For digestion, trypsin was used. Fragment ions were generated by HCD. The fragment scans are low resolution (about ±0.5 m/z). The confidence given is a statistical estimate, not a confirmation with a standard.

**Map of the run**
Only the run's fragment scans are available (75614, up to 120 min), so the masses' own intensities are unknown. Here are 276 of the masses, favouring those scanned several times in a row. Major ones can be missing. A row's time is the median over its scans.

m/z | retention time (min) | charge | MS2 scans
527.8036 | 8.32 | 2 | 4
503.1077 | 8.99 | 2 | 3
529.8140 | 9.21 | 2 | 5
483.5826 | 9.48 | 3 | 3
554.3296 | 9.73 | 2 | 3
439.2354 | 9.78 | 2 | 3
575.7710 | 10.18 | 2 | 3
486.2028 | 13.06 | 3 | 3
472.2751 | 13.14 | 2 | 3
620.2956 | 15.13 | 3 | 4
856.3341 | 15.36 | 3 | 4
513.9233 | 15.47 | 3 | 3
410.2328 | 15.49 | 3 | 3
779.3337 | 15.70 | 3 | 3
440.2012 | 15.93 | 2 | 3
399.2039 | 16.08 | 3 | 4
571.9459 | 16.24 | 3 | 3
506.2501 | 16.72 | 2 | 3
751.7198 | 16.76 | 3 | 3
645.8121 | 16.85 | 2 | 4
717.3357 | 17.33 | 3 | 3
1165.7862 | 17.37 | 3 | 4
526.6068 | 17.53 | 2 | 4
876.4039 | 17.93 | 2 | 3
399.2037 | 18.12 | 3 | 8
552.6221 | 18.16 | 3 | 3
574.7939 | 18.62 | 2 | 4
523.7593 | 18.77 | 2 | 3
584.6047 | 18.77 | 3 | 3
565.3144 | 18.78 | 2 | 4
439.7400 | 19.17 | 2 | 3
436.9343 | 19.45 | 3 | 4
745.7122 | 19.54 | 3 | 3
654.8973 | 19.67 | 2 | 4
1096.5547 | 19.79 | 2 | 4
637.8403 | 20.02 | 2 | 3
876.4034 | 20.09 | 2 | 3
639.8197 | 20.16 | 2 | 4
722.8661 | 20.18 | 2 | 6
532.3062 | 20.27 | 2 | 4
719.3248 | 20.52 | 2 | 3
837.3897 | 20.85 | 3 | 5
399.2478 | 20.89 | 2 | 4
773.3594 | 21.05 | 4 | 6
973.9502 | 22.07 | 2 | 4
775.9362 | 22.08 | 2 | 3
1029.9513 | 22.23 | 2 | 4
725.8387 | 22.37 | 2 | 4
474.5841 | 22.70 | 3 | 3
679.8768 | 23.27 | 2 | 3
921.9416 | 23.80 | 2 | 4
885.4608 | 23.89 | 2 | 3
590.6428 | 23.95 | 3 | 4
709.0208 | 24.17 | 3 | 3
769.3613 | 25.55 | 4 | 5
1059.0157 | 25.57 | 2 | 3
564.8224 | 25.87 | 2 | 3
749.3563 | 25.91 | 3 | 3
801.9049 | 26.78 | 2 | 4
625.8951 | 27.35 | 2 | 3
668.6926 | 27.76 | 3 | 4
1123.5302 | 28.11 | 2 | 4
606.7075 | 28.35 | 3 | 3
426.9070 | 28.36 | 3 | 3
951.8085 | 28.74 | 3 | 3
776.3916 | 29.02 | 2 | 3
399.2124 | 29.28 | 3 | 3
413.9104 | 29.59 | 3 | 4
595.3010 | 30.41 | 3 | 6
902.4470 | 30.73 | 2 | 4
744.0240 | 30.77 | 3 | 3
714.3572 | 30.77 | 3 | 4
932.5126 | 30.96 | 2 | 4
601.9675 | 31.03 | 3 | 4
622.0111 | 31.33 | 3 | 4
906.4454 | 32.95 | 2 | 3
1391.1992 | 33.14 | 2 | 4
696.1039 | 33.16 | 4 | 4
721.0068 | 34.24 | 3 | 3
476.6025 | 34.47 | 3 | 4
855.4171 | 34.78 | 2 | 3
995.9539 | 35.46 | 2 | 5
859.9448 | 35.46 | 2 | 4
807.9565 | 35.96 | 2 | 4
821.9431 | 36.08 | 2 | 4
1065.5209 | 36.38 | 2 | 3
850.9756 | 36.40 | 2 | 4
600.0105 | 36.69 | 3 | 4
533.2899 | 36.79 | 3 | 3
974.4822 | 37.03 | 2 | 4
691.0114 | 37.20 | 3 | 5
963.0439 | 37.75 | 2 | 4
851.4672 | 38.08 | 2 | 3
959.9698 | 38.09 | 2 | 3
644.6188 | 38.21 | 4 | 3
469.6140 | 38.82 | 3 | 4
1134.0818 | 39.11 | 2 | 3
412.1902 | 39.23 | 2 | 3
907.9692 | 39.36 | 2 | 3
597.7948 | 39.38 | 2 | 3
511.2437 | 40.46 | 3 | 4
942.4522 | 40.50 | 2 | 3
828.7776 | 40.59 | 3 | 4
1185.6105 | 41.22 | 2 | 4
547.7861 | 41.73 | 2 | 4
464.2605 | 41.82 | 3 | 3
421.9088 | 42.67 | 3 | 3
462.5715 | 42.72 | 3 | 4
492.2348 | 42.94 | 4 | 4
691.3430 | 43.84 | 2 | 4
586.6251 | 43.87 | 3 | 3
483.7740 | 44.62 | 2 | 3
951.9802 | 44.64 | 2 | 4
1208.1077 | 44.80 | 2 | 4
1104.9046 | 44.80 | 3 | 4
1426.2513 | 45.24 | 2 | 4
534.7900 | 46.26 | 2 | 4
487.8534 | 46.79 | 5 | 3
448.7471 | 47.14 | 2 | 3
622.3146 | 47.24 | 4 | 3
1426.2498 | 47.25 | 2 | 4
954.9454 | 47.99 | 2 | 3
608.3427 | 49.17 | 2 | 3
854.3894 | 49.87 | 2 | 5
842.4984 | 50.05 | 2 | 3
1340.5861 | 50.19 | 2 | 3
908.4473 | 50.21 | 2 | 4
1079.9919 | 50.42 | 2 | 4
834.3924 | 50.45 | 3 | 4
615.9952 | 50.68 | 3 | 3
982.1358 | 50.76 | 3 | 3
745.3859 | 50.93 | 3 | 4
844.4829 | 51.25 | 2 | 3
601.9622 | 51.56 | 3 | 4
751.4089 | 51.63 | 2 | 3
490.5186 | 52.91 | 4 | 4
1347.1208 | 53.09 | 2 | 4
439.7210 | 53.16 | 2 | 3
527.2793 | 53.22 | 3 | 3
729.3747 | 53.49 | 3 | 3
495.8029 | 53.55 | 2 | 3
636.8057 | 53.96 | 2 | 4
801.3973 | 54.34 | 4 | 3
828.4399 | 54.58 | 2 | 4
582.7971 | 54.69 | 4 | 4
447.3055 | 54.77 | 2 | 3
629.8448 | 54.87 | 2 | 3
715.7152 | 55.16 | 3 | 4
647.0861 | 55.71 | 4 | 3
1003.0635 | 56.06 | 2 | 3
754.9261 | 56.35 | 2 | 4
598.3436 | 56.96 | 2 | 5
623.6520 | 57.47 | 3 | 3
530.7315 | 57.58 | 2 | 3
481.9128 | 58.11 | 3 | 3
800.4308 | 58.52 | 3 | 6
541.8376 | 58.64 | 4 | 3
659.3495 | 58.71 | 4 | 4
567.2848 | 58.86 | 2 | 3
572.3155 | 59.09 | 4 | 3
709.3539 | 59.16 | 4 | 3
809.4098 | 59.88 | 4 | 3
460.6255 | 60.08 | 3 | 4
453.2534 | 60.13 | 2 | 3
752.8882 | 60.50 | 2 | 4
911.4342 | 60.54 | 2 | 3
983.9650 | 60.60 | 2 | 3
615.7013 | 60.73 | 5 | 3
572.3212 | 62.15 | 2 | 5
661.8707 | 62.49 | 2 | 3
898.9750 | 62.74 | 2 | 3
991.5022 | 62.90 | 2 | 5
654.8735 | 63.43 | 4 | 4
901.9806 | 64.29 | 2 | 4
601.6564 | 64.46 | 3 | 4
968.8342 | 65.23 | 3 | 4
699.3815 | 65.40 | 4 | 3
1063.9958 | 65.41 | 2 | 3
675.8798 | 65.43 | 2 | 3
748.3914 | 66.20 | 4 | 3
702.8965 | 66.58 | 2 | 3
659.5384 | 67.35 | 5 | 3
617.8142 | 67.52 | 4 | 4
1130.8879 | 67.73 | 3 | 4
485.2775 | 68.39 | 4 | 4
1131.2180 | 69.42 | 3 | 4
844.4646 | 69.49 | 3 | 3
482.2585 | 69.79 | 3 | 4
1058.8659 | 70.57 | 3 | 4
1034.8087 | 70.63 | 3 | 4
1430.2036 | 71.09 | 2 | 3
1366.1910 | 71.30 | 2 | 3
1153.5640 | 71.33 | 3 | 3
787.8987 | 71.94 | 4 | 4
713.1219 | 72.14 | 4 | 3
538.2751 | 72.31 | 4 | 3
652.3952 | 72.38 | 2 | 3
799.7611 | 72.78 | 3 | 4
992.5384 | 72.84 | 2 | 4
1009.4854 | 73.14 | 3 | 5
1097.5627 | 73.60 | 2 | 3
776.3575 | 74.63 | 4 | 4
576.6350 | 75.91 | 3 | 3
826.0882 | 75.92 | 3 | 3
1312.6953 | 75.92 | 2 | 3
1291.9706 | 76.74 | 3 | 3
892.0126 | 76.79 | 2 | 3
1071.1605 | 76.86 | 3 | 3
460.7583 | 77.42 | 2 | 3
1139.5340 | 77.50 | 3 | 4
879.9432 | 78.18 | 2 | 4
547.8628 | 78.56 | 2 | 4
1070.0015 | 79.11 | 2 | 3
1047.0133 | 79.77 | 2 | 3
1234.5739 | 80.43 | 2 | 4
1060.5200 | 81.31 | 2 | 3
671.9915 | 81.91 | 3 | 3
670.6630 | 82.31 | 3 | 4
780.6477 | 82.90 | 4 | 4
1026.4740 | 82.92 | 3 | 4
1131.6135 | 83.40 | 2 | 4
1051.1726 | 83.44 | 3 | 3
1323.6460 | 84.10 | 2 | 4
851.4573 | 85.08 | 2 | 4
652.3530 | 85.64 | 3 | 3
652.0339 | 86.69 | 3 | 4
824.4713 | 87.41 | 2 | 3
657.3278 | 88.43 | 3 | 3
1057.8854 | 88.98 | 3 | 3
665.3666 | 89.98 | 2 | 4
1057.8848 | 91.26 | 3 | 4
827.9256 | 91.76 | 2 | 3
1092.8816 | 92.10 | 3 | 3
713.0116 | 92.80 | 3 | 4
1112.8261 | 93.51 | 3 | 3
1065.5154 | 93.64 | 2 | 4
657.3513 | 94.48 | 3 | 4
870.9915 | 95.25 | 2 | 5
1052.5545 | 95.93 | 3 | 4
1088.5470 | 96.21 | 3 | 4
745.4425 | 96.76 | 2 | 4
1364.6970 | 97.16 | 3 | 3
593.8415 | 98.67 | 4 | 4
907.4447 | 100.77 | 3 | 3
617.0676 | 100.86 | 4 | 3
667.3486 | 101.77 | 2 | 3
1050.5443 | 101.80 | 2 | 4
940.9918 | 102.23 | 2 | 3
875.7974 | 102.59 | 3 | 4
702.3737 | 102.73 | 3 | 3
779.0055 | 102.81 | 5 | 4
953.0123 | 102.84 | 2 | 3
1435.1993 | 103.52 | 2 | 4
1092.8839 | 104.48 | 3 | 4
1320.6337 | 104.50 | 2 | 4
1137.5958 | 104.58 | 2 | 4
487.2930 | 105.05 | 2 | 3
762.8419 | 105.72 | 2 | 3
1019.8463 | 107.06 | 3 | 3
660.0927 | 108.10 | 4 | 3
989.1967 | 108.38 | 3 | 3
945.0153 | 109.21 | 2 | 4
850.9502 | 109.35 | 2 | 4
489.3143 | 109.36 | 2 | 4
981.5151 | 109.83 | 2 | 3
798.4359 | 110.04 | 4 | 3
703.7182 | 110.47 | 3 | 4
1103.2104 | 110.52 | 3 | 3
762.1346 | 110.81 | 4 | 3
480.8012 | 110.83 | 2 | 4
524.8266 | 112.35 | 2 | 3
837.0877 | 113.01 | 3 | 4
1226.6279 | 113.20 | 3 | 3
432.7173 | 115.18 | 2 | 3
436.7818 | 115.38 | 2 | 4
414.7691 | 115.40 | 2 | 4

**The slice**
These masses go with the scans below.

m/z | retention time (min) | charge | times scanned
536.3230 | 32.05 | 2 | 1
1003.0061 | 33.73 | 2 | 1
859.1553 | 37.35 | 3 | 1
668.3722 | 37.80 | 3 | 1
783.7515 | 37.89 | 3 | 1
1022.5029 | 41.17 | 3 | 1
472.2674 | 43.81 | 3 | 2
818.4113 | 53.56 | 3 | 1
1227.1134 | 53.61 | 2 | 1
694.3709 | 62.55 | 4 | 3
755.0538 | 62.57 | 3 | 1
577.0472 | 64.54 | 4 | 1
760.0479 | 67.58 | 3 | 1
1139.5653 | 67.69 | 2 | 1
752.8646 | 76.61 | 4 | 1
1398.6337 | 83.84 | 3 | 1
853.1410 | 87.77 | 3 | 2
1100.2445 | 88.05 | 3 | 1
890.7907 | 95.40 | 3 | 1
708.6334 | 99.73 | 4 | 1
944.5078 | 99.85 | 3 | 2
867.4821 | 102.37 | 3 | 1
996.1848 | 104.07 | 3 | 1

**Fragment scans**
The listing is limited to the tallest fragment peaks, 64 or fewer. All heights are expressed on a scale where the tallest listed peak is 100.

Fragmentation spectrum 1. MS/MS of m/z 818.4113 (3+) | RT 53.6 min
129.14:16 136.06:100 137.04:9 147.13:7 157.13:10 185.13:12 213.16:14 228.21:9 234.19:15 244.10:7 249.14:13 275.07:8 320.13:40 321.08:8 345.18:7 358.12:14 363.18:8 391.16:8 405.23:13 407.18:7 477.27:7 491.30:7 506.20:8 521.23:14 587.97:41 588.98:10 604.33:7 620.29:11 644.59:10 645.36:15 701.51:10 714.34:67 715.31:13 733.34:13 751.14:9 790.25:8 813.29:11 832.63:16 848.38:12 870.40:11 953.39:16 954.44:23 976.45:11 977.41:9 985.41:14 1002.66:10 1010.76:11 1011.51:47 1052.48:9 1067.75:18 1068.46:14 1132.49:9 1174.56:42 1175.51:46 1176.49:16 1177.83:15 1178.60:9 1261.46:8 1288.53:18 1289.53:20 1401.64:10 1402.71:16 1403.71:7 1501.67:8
Ions assigned:
- y1, 147.13
- y2, 234.19
- y3, 363.18
- y4, 491.30
- y5, 604.33
- y6, 733.34
- y7, 848.38
- y8, 976.45
- y10, 1174.56
- y10^2, 587.97
- y11, 1288.53
- y12, 1401.64
- y12^2, 701.51
- y13^2, 751.14
- y14^2, 832.63
- y16^2, 954.44
- y18^2, 1067.75
- y20^2, 1177.83
- b2, 157.13
- b3, 320.13
- b7, 790.25
- b8, 953.39
- b8^2, 477.27
- b9, 1052.48
- y3-H2O, 345.18
- b11-H2O, 1261.46
- a4, 405.23
- a2 or y1-H2O, 129.14
- imm. Y, 136.06
- y8 M+1, 977.41
Ranked matches:
* VGYINDQYVLNPTQDELKESK	firm, 99%

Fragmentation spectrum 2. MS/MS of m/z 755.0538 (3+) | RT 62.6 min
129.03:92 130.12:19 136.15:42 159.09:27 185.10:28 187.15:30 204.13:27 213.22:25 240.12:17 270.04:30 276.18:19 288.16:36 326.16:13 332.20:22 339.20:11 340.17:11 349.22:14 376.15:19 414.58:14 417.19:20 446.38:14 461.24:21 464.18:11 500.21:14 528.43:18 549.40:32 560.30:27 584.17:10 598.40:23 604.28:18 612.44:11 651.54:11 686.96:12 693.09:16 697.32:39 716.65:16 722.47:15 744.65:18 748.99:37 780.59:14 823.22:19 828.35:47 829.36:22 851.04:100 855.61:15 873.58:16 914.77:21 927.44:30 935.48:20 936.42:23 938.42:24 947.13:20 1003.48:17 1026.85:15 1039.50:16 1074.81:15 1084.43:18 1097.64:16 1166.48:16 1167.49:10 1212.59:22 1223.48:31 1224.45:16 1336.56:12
Ions assigned:
- y2, 204.13
- y3, 332.20
- y4, 461.24
- y5, 560.30
- y6, 697.32
- y6^2, 349.22
- y7, 828.35
- y8, 927.44
- y8^2, 464.18
- y10, 1097.64
- y10^2, 549.40
- y11, 1212.59
- y15^2, 851.04
- y18^2, 1039.50
- y19^2, 1074.81
- b3, 288.16
- b8, 938.42
- b10, 1166.48
- b11, 1223.48
- b11^2, 612.44
- b12, 1336.56
- y1-H2O, 129.03
- b3-H2O, 270.04
- b4-H2O, 417.19
- a2, 159.09
- b2 or y2-NH3, 187.15
- precursor-H2O^3, 748.99
- imm. Y, 136.15
- y7 M+1, 829.36
- b10 M+1, 1167.49
- b11 M+1, 1224.45
Ranked matches:
* DATFKPDYLDGLVMHVEKGK	firm, 99%

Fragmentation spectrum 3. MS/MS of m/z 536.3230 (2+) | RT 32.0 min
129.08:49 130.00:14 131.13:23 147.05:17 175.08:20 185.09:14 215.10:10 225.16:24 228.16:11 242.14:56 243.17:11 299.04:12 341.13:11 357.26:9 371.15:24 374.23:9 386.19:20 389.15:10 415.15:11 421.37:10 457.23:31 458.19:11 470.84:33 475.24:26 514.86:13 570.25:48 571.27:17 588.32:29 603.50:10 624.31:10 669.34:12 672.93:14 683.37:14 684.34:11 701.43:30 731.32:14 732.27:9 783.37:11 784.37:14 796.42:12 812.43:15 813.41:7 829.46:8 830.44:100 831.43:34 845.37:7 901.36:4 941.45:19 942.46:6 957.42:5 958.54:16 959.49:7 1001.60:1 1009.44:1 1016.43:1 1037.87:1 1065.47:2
Ions assigned:
- y1, 147.05
- y3, 374.23
- y4, 475.24
- y5, 588.32
- y6, 701.43
- y7, 830.44
- y8, 958.54
- b2, 242.14
- b3, 371.15
- y1-H2O, 129.08
- y2-H2O, 228.16
- y3-NH3, 357.26
- y6-H2O, 683.37
- y7-H2O, 812.43
- y8-NH3, 941.45
- y8-H2O^2, 470.84
- b2-NH3, 225.16
- y7 M+1, 831.43
- y8-NH3 M+1, 942.46
- y8 M+1, 959.49
Ranked matches:
* IQEILTQVK	firm, 99%

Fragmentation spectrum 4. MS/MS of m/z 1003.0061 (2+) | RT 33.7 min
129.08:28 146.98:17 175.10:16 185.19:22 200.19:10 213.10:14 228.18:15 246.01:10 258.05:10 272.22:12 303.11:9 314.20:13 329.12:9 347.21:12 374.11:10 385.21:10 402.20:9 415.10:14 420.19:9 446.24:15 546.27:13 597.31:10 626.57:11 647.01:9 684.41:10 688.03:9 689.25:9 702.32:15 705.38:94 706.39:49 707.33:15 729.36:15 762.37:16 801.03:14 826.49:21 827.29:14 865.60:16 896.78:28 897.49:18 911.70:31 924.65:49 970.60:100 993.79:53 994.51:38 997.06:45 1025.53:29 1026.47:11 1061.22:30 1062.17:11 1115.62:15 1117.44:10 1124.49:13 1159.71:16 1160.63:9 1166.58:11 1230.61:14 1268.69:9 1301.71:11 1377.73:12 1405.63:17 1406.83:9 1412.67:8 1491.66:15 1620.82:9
Ions assigned:
- y1, 146.98
- y3, 347.21
- y5, 546.27
- y6, 702.32
- y10, 1115.62
- y11, 1230.61
- y12, 1377.73
- y13, 1491.66
- y14, 1620.82
- y16^2, 896.78
- b2, 213.10
- b3, 314.20
- b4, 385.21
- b16^2, 865.60
- y1-H2O, 129.08
- y2-H2O, 258.05
- y3-H2O, 329.12
- y6-H2O, 684.41
- a2, 185.19
- precursor-H2O^2, 993.79
Ranked matches:
* LVTAENFDENAVRAQAEK	firm, 99%

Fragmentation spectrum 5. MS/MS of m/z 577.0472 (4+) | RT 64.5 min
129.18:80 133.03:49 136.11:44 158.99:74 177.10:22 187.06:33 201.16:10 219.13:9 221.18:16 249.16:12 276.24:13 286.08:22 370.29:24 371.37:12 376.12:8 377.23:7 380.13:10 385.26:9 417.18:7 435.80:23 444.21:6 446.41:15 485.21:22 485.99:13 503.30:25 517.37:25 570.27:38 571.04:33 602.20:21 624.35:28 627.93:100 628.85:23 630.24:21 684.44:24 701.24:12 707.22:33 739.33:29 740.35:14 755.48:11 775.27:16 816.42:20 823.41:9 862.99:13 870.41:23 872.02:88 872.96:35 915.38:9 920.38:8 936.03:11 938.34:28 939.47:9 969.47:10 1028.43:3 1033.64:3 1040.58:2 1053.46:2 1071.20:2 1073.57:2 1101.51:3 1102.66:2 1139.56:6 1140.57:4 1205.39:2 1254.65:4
Compared with scan 2, the neutral mass is about 42.02 Da heavier. Shared peaks include that scan's b8. Moved by the same mass, divided by the ion's charge: scan 2's y4 to 503.30, y5 to 602.20, y6 to 739.33, y6^2 to 370.29, y7 to 870.41.
Ions assigned:
- y4, 503.30
- y5, 602.20
- y6, 739.33
- y6^2, 370.29
- y7, 870.41
- y7^2, 435.80
- y8, 969.47
- y10, 1139.56
- y10^2, 570.27
- y11, 1254.65
- y11^2, 627.93
- y12^2, 684.44
- y14^2, 823.41
- y15^2, 872.02
- y16^2, 936.03
- y16^3, 624.35
- y18^3, 707.22
- b2, 187.06
- b7, 775.27
- b8, 938.34
- y15-H2O^2, 862.99
- b4-H2O, 417.18
- b8-H2O, 920.38
- b11-H2O, 1205.39
- b19-H2O^2, 1071.20
- a2, 158.99
- y4-H2O or y8^2, 485.21
- imm. Y, 136.11
- y6 M+1, 740.35
- b8 M+1, 939.47
- y10 M+1, 1140.57
Ranked matches:
* DATFKPDYLDGLVMHVEK(ac)GK	good, 85%

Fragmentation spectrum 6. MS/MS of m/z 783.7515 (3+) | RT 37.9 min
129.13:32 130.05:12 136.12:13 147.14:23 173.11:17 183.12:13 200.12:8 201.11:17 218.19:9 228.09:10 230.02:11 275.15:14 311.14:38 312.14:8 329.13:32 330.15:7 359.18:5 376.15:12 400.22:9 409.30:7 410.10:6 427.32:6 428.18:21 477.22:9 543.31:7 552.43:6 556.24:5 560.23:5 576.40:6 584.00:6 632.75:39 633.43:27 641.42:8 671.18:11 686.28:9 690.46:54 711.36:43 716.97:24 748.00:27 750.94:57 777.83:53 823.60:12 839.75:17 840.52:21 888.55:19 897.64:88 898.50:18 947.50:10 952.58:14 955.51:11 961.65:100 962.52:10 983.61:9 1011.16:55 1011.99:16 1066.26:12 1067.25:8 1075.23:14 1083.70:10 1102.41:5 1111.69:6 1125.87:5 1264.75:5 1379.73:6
Ions assigned:
- y1, 147.14
- y2, 218.19
- y3, 275.15
- y4, 376.15
- y5, 477.22
- y6, 576.40
- y8^2, 409.30
- y9, 888.55
- y12, 1264.75
- y12^2, 632.75
- y13, 1379.73
- y13^2, 690.46
- y14^2, 748.00
- y16^2, 839.75
- y16^3, 560.23
- y17^2, 897.64
- y18^2, 961.65
- y18^3, 641.42
- y19^2, 1011.16
- y20^2, 1075.23
- y21^2, 1125.87
- y21^3, 750.94
- b2, 201.11
- b3, 329.13
- b5, 556.24
- b10^2, 543.31
- b15^2, 823.60
- y1-H2O, 129.13
- y2-H2O, 200.12
- y4-NH3, 359.18
- b2-H2O, 183.12
- b3-H2O, 311.14
- a2, 173.11
- a4, 400.22
- b4 or b8^2, 428.18
- b20^3 or y20-H2O^3, 711.36
- b9-H2O or y18-H2O^2, 952.58
- y20-H2O^2 or b20^2, 1066.26
- precursor-H2O^3, 777.83
- imm. Y, 136.12
Ranked matches:
* VTQVKDLAN(deam)DGYRAIQVTTGAK	firm, 98%

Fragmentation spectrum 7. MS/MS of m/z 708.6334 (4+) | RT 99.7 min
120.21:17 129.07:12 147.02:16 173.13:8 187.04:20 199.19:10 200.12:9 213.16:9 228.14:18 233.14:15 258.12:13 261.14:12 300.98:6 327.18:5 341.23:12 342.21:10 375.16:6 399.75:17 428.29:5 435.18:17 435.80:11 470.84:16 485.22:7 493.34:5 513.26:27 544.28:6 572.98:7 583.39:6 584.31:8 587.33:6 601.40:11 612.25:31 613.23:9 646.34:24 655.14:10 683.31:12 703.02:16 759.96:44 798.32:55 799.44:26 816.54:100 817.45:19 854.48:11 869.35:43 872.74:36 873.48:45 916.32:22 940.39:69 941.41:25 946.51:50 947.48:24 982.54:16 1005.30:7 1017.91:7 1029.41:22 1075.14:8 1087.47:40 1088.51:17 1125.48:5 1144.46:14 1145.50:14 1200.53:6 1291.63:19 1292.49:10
Ions assigned:
- y1, 147.02
- y8, 916.32
- y9, 1029.41
- y10^2, 572.98
- y11, 1291.63
- y11^2, 646.34
- y12^2, 703.02
- y13^2, 759.96
- y14^2, 816.54
- y15^2, 872.74
- y16^2, 946.51
- y17^3, 655.14
- y18^2, 1017.91
- y19^2, 1075.14
- b3, 327.18
- b5, 513.26
- b6, 612.25
- b7, 683.31
- b8, 798.32
- b8^2, 399.75
- b9, 869.35
- b9^2, 435.18
- b10, 940.39
- b10^2, 470.84
- b11, 1087.47
- b11^2, 544.28
- b12, 1200.53
- y2-H2O, 258.12
- a1, 129.07
- a5, 485.22
- a6, 584.31
- y10 or b22^2, 1144.46
- b6 M+1, 613.23
- b8 M+1, 799.44
- b10 M+1, 941.41
- b11 M+1, 1088.51
- y11 M+1, 1292.49
Ranked matches:
* RLGGEVADAAFIINLFDLGGEQRLEK	firm, 99%

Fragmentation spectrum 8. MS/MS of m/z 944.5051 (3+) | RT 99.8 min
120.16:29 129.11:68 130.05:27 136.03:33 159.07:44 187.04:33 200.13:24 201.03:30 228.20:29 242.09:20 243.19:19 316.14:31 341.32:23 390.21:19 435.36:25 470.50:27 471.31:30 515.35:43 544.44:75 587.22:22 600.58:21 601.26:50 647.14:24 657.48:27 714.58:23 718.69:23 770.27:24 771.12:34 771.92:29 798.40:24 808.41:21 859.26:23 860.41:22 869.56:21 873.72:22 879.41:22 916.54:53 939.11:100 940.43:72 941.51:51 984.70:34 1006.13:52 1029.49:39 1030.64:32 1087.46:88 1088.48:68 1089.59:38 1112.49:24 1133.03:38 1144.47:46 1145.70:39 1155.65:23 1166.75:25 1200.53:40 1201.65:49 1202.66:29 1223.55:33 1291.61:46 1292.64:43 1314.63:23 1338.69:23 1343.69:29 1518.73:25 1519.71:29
Same neutral mass as scan 7, in a different charge state and at about the same time. Shared peaks include scan 7's b9^2, b10, b11, b11^2, b12, y8, y9 and y11.
Ions assigned:
- y7, 859.26
- y8, 916.54
- y9, 1029.49
- y9^2, 515.35
- y10, 1144.47
- y11, 1291.61
- y13, 1518.73
- y25^2, 1338.69
- b2^2, 136.03
- b8, 798.40
- b9^2, 435.36
- b10, 940.43
- b11, 1087.46
- b11^2, 544.44
- b12, 1200.53
- b12^2, 601.26
- b13^2, 657.48
- b14^2, 714.58
- b15^2, 771.12
- b25^2, 1343.69
- a2, 242.09
- a1 or y1-H2O, 129.11
- imm. F, 120.16
- b10 M+1, 941.51
- y9 M+1, 1030.64
- b11 M+1, 1088.48
- y11 M+1, 1292.64
Ranked matches:
* RLGGEVADAAFIINLFDLGGEQRLEK	firm, 99%

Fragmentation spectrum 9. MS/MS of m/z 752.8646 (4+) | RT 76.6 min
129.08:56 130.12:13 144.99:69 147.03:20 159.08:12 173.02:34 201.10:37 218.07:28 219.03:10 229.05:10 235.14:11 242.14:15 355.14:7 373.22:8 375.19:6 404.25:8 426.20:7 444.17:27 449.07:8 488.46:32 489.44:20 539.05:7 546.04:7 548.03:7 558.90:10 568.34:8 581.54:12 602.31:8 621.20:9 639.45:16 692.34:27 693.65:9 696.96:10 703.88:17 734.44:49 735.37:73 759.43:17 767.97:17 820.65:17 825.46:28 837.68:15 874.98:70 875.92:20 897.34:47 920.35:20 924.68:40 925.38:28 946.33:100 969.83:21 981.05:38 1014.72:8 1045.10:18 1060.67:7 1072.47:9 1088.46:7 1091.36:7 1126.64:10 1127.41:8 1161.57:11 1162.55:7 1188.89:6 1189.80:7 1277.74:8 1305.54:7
Ions assigned:
- y1, 147.03
- y2, 218.07
- y4, 444.17
- y10, 1091.36
- y12^2, 639.45
- y13^2, 703.88
- y14^2, 767.97
- y15^2, 825.46
- y16^2, 874.98
- y17^2, 924.68
- y18^2, 981.05
- y19^2, 1045.10
- y19^3, 696.96
- y22^3, 820.65
- y24^3, 897.34
- y25^3, 946.33
- y26^3, 969.83
- b2, 173.02
- b6, 621.20
- b7^2, 404.25
- b8, 920.35
- b10, 1161.57
- y1-H2O, 129.08
- y2-NH3, 201.10
- y4-H2O, 426.20
- a2, 144.99
- b10^2 or y11^2, 581.54
- imm. W, 159.08
Ranked matches:
* TAM(ox)DDAWLKLVVDQEDADGRFATPEAK	firm, 99%

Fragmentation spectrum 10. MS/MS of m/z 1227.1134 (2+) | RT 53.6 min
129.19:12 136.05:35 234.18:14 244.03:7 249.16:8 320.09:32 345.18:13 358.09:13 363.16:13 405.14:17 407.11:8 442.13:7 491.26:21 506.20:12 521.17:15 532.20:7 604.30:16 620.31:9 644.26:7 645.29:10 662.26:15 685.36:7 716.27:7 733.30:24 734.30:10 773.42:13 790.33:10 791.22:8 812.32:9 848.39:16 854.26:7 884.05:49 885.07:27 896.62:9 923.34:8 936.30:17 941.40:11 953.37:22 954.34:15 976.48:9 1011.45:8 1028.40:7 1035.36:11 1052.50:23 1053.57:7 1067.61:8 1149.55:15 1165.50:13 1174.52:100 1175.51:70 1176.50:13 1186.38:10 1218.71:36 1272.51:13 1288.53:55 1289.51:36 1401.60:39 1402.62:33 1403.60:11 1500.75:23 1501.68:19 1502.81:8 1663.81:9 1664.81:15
Same neutral mass as scan 1, at another charge and at about the same time. The peaks in common include scan 1's y5, y6, y7, y8, y10, y11, y12 and y18^2.
Ions assigned:
- y2, 234.18
- y3, 363.16
- y4, 491.26
- y5, 604.30
- y6, 733.30
- y7, 848.39
- y8, 976.48
- y10, 1174.52
- y11, 1288.53
- y12, 1401.60
- y13, 1500.75
- y14, 1663.81
- y15^2, 896.62
- y17^2, 1011.45
- y18^2, 1067.61
- y19^2, 1149.55
- b3, 320.09
- b6, 662.26
- b7, 790.33
- b8, 953.37
- b9, 1052.50
- b10, 1165.50
- y3-H2O, 345.18
- y6-NH3, 716.27
- b6-H2O, 644.26
- b7-NH3, 773.42
- b8-NH3, 936.30
- b9-NH3, 1035.36
- a4, 405.14
- a2 or y1-H2O, 129.19
- b6-NH3 or y11^2, 645.29
- imm. Y, 136.05
- y6 M+1, 734.30
- b8 M+1, 954.34
- b9 M+1, 1053.57
- y10 M+1, 1175.51
- y11 M+1, 1289.51
- y12 M+1, 1402.62
- y13 M+1, 1501.68
Ranked matches:
* VGYINDQYVLNPTQDELKESK	firm, 99%

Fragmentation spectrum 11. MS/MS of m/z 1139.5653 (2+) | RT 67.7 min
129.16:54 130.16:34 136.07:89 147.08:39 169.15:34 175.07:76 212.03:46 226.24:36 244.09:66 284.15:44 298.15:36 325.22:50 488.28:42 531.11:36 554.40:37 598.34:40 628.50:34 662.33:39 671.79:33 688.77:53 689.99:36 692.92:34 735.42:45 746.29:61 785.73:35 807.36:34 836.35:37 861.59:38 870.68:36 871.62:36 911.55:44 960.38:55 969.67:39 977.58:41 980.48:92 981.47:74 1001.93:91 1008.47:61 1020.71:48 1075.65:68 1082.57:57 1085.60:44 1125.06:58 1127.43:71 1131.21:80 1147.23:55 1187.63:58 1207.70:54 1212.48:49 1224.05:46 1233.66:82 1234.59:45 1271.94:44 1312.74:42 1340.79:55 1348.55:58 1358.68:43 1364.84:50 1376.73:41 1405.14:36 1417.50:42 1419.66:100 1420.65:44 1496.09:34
Ions assigned:
- y1, 147.08
- y11, 1233.66
- y12, 1348.55
- y13, 1419.66
- y17^2, 977.58
- y19^2, 1082.57
- b2, 212.03
- b3, 325.22
- b4, 488.28
- b6, 746.29
- b12, 1358.68
- y1-H2O, 129.16
- imm. Y, 136.07
- y11 M+1, 1234.59
- y13 M+1, 1420.65
Ranked matches:
* NPLYEEIADVTIRTDDQSAK	firm, 99%

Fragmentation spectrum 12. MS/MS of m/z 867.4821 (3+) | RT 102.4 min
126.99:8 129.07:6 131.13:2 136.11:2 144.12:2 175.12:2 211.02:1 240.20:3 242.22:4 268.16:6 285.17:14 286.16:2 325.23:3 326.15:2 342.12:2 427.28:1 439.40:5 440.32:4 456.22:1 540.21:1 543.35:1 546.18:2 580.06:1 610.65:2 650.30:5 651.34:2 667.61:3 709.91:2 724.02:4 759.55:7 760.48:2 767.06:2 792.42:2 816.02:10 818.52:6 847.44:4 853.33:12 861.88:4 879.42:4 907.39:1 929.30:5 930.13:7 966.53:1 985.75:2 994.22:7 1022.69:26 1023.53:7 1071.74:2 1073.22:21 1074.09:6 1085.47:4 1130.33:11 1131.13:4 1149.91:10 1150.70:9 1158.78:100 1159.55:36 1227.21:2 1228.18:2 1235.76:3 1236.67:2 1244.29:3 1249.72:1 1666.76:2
Ions assigned:
- y1, 175.12
- y5, 650.30
- y11^2, 667.61
- y12^2, 724.02
- y13^2, 759.55
- y14^2, 816.02
- y17^2, 994.22
- y18^2, 1022.69
- y19^2, 1073.22
- y20^2, 1130.33
- y21^2, 1158.78
- y22^2, 1244.29
- b2, 285.17
- b3, 342.12
- b4, 456.22
- y21-H2O^2, 1149.91
- b2-NH3, 268.16
- b3-NH3, 325.23
- b16-H2O^2 or b16-NH3^2, 853.33
- imm. Y, 136.11
- y5 M+1, 651.34
Ranked matches:
* LK(carb)GNTGENLLALLEGRLDNVVYR	good, 90%

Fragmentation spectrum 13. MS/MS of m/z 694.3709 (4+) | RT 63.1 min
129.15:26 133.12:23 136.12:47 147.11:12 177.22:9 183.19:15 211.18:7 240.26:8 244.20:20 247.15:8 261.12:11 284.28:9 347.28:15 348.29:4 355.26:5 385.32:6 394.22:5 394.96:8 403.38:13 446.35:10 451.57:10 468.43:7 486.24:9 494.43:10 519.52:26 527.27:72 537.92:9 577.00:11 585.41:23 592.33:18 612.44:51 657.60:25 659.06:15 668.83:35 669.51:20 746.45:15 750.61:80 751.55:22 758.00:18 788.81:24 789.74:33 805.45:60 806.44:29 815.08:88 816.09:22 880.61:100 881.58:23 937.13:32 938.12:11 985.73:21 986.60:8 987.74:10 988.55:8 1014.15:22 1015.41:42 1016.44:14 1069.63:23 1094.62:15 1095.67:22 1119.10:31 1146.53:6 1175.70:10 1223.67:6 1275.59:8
Ions assigned:
- y1, 147.11
- y3, 347.28
- y4, 446.35
- y9^2, 519.52
- y10^2, 577.00
- y11, 1223.67
- y11^2, 612.44
- y12^2, 668.83
- y13^2, 750.61
- y14^2, 815.08
- y15^2, 880.61
- y16^2, 937.13
- y17^2, 985.73
- y17^3, 657.60
- y18^2, 1014.15
- y19^2, 1095.67
- b3, 385.32
- b4, 486.24
- b5, 585.41
- b7, 805.45
- b7^2, 403.38
- b9, 1015.41
- b10, 1146.53
- b11, 1275.59
- b2-NH3, 240.26
- b4-H2O, 468.43
- y1-H2O or b2^2, 129.15
- imm. Y, 136.12
- b7 M+1, 806.44
- b9 M+1, 1016.44
Ranked matches:
* KQQTVYGPLMEYIADNRIHAVSIK	firm, 99%

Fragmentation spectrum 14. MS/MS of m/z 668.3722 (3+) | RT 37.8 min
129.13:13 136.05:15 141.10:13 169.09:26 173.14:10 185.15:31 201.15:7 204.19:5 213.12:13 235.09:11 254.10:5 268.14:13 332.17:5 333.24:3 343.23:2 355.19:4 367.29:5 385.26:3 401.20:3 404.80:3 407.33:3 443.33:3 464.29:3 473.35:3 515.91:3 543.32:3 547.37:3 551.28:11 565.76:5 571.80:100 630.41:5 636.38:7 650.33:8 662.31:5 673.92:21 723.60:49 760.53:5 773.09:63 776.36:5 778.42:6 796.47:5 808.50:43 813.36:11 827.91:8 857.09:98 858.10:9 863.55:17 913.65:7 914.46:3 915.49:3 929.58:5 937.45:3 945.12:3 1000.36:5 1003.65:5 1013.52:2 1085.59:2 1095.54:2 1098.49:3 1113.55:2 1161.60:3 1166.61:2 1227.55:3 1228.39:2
Ions assigned: no ion series assigned
Ranked matches: unknown

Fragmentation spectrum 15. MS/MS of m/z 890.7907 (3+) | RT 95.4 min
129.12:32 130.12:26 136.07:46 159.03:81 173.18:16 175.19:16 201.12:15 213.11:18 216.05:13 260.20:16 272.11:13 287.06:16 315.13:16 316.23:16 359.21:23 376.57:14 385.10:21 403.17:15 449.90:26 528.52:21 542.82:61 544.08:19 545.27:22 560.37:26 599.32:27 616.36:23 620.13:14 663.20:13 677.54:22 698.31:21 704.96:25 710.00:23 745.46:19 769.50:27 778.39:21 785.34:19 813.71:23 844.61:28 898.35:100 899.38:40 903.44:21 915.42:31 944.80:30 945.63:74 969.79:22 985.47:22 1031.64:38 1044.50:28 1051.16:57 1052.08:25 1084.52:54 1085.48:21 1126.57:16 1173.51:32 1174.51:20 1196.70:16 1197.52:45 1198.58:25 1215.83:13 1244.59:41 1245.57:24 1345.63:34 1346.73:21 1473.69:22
Ions assigned:
- y2, 260.20
- y3, 359.21
- y4, 545.27
- y5, 616.36
- y8, 915.42
- y9, 1044.50
- y10, 1173.51
- y11, 1244.59
- y12, 1345.63
- y13, 1473.69
- b7, 698.31
- b8^2, 385.10
- b9, 898.35
- b9^2, 449.90
- b10, 1084.52
- b10^2, 542.82
- b11, 1197.52
- b12^2, 663.20
- b15^2, 813.71
- y1-H2O, 129.12
- b13-H2O^2, 704.96
- y5-NH3 or b11^2, 599.32
- imm. W, 159.03
- b9 M+1, 899.38
- b10 M+1, 1085.48
- y10 M+1, 1174.51
- b11 M+1, 1198.58
- y11 M+1, 1245.57
- y12 M+1, 1346.73
Ranked matches:
* PTRGQSAAEWLQTAEEADIAWVLK	firm, 99%

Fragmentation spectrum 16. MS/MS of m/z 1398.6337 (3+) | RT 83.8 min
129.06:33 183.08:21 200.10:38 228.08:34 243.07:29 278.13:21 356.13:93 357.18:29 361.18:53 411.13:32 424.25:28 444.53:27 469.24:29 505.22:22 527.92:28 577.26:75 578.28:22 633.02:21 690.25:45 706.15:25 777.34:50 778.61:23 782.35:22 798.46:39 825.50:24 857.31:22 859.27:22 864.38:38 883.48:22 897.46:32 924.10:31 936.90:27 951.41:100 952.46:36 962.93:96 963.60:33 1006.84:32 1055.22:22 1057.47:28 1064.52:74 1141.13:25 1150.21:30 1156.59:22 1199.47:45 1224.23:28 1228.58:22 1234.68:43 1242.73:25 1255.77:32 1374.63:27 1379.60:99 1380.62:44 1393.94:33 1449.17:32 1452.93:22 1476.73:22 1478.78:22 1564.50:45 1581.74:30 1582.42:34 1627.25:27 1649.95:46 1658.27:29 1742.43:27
Ions assigned:
- y2, 361.18
- y4, 577.26
- y5, 690.25
- y6, 777.34
- y7, 864.38
- y8, 951.41
- y9, 1064.52
- y12, 1379.60
- y14, 1581.74
- y34^3, 1242.73
- b2, 228.08
- b3, 356.13
- b4, 469.24
- b7, 798.46
- b8, 897.46
- a2, 200.10
- y17^2 or b17^2, 962.93
- b3 M+1, 357.18
- y4 M+1, 578.28
- y8 M+1, 952.46
- y12 M+1, 1380.62
Ranked matches:
* LNQLSNQVDNLRLADNDSDGSPMDSDGEELSSSISEWR	good, 90%

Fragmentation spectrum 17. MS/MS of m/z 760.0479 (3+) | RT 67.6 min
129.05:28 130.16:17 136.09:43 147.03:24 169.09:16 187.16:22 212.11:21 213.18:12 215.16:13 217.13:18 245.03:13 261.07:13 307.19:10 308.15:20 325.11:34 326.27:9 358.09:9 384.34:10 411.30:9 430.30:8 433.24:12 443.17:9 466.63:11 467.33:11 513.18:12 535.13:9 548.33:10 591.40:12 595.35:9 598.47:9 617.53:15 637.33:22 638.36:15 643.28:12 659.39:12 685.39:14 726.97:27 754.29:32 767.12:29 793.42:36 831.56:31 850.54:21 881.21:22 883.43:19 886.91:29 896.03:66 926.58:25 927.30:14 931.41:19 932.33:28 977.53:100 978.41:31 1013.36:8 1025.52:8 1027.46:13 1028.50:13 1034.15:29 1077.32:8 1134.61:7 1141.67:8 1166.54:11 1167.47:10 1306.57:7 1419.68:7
The same neutral mass as scan 11, in a different charge state and at about the same time. Recurring here: scan 11's b2, b3, y1, y13 and y17^2.
Ions assigned:
- y1, 147.03
- y4, 433.24
- y4^2, 217.13
- y5, 548.33
- y10, 1134.61
- y11^2, 617.53
- y13, 1419.68
- y14^2, 767.12
- y15^2, 831.56
- y16^2, 896.03
- y17^2, 977.53
- y18^2, 1034.15
- b2, 212.11
- b3, 325.11
- y1-H2O, 129.05
- y16-H2O^2, 886.91
- b3-H2O, 307.19
- b3-NH3, 308.15
- b9-H2O, 1027.46
- b9-NH3, 1028.50
- precursor-H2O^3, 754.29
- imm. Y, 136.09
Ranked matches:
* NPLYEEIADVTIRTDDQSAK	firm, 99%

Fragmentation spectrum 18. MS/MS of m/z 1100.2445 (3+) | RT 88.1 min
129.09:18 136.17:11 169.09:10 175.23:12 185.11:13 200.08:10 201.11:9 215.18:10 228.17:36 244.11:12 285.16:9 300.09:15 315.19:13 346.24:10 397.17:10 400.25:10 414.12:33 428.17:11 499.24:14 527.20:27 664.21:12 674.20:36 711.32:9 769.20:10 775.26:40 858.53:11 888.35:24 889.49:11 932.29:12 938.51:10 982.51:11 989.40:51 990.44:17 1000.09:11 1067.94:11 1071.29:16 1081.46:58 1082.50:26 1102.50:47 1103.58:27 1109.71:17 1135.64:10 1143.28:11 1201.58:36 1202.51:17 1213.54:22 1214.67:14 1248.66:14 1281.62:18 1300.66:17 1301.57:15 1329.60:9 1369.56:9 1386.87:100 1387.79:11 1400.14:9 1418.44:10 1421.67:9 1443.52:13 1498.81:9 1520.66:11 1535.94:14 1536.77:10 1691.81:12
Ions assigned:
- y6, 674.20
- y7, 775.26
- y8, 888.35
- y9, 989.40
- y10, 1102.50
- y11, 1201.58
- y12, 1300.66
- y14, 1520.66
- y16, 1691.81
- y26^2, 1386.87
- y27^2, 1443.52
- b2, 228.17
- b3, 285.16
- b4, 414.12
- b5, 527.20
- b9, 938.51
- b19^2, 1000.09
- b4-NH3, 397.17
- a2, 200.08
- a5, 499.24
- y8 M+1, 889.49
- y9 M+1, 990.44
- y10 M+1, 1103.58
- y11 M+1, 1202.51
- y12 M+1, 1301.57
Ranked matches:
* VQGEIPENADLKTLVGNGYVVITITPSEGER	firm, 99%

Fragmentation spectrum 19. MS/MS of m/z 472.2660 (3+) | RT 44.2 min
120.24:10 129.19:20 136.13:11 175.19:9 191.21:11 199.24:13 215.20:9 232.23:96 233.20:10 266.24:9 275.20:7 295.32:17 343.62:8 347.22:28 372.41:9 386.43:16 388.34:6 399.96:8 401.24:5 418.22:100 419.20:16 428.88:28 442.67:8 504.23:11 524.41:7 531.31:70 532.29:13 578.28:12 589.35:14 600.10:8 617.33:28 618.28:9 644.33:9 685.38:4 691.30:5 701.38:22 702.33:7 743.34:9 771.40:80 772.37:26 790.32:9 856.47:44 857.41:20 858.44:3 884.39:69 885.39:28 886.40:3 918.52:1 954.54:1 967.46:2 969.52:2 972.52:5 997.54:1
Ions assigned:
- y1, 175.19
- y2, 232.23
- y4, 418.22
- y5, 531.31
- y5^2, 266.24
- y6, 644.33
- y7, 701.38
- y8^2, 399.96
- b4, 504.23
- b5, 617.33
- b7, 771.40
- b7^2, 386.43
- b8, 884.39
- b9, 997.54
- y2-NH3, 215.20
- y4-NH3, 401.24
- a5, 589.35
- y3 or a3, 347.22
- y4 M+1, 419.20
- y5 M+1, 532.29
- b5 M+1, 618.28
- y7 M+1, 702.33
- b7 M+1, 772.37
- b8 M+1, 885.39
Ranked matches:
* AFRELPGLIADGR	firm, 99%

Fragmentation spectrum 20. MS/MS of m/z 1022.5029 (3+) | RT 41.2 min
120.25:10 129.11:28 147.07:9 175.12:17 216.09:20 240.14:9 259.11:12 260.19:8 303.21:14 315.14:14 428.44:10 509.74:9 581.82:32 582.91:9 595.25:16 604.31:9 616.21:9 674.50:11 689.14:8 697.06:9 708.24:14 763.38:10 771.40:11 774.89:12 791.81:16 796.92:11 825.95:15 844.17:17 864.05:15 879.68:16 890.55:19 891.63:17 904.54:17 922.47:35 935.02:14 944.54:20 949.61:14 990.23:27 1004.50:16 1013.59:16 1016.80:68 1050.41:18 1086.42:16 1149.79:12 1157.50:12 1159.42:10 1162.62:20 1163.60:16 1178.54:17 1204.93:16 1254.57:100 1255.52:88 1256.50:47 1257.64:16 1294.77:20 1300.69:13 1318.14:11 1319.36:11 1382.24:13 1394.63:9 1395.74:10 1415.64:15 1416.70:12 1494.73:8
Ions assigned:
- y1, 175.12
- y2, 303.21
- y4, 595.25
- y7, 922.47
- y8, 1050.41
- y9, 1178.54
- y11, 1394.63
- y13^2, 825.95
- y14^2, 890.55
- b2, 259.11
- b10, 1157.50
- b12, 1415.64
- b16^2, 944.54
- b23^2, 1382.24
- y7-H2O, 904.54
- b13-H2O^2, 763.38
- y5 or b12^2, 708.24
- b15^2 or y21^3, 879.68
- precursor-H2O^3, 1016.80
- b12 M+1, 1416.70
Ranked matches:
* EEVAMQRAELEEKQSEQQTLLYEQR	firm, 99%

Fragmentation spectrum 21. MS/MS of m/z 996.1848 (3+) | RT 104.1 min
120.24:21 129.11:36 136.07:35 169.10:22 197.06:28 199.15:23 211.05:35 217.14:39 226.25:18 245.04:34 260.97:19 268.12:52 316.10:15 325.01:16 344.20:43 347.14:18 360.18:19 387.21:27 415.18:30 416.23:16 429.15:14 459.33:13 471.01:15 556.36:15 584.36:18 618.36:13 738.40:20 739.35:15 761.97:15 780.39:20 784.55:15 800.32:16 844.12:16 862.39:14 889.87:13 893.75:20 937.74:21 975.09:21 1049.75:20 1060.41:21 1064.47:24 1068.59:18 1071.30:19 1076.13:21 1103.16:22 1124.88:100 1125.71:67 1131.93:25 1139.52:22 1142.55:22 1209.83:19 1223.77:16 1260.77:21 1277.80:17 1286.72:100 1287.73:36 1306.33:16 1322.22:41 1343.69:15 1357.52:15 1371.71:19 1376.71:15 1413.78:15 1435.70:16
Ions assigned: no ion series assigned
Ranked matches: no peptide assigned

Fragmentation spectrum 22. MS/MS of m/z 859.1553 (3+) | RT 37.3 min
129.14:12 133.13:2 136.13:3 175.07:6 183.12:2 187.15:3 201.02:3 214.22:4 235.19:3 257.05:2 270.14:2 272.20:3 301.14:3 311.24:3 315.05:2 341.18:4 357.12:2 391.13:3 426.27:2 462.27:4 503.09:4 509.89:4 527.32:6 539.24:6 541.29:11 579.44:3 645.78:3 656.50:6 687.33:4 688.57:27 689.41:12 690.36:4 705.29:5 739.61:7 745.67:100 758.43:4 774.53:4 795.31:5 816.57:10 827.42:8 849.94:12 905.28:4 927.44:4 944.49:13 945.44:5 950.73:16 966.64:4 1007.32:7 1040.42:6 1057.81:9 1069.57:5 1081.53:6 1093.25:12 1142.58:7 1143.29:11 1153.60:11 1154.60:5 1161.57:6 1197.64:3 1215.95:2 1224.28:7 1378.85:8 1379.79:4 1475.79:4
Ions assigned:
- y3, 357.12
- y9, 1069.57
- y12, 1378.85
- y13^2, 758.43
- y17^2, 950.73
- y18^2, 1007.32
- y19^2, 1057.81
- y20^2, 1093.25
- y21^2, 1142.58
- y22^2, 1224.28
- y22^3, 816.57
- b3, 391.13
- b4, 462.27
- b11, 1197.64
- b15^2, 827.42
- b19^2, 1081.53
- y1-H2O, 129.14
- b9-NH3, 944.49
- imm. Y, 136.13
- b9-NH3 M+1, 945.44
- y12 M+1, 1379.79
Ranked matches:
* KYVATLGVEVHPLVFHTNRGPIK	firm, 99%

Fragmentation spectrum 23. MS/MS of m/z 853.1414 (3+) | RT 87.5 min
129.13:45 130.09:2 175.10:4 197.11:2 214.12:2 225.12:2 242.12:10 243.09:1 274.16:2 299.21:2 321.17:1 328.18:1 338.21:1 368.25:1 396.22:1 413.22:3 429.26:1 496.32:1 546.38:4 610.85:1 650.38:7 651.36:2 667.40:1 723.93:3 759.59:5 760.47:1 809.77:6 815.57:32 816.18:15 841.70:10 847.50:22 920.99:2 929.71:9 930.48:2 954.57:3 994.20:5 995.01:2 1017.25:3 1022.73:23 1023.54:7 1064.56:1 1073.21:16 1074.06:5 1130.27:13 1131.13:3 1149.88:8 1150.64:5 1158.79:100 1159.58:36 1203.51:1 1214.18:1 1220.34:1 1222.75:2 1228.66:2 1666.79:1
Relative to scan 12, the neutral mass is about 43.02 Da lighter. Shared peaks include scan 12's y12^2, y13^2, y14^2, y17^2, y18^2, y19^2, y20^2 and y21^2. Moved by the same mass: scan 12's b2 to 242.12, b4 to 413.22.
Ions assigned:
- y1, 175.10
- y5, 650.38
- y9^2, 546.38
- y12^2, 723.93
- y13^2, 759.59
- y14^2, 816.18
- y16^2, 929.71
- y17^2, 994.20
- y18^2, 1022.73
- y19^2, 1073.21
- y20^2, 1130.27
- y21^2, 1158.79
- y22^3, 815.57
- b2, 242.12
- b4, 413.22
- b18^2, 954.57
- y21-H2O^2, 1149.88
- b2-NH3, 225.12
- a2, 214.12
- precursor-H2O^3, 847.50
- y5 M+1, 651.36
Ranked matches:
* LKGNTGENLLALLEGRLDNVVYR	firm, 99%

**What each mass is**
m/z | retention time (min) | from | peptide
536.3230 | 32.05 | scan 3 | IQEILTQVK
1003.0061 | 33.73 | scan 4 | LVTAENFDENAVRAQAEK
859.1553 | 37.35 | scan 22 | KYVATLGVEVHPLVFHTNRGPIK
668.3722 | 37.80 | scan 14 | not assigned
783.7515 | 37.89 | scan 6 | VTQVKDLAN(deam)DGYRAIQVTTGAK
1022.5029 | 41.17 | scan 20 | EEVAMQRAELEEKQSEQQTLLYEQR
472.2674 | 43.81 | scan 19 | AFRELPGLIADGR
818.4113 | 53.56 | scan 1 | VGYINDQYVLNPTQDELKESK
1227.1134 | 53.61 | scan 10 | VGYINDQYVLNPTQDELKESK
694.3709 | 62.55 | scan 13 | KQQTVYGPLMEYIADNRIHAVSIK
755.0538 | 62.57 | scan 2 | DATFKPDYLDGLVMHVEKGK
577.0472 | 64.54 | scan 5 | DATFKPDYLDGLVMHVEK(ac)GK
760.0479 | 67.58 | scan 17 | NPLYEEIADVTIRTDDQSAK
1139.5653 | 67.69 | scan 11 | NPLYEEIADVTIRTDDQSAK
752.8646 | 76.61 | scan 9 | TAM(ox)DDAWLKLVVDQEDADGRFATPEAK
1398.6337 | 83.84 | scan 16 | LNQLSNQVDNLRLADNDSDGSPMDSDGEELSSSISEWR
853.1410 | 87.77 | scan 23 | LKGNTGENLLALLEGRLDNVVYR
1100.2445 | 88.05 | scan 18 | VQGEIPENADLKTLVGNGYVVITITPSEGER
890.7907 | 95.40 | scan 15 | PTRGQSAAEWLQTAEEADIAWVLK
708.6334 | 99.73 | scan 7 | RLGGEVADAAFIINLFDLGGEQRLEK
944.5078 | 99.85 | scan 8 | RLGGEVADAAFIINLFDLGGEQRLEK
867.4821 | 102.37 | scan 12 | LK(carb)GNTGENLLALLEGRLDNVVYR
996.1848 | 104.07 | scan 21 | not assigned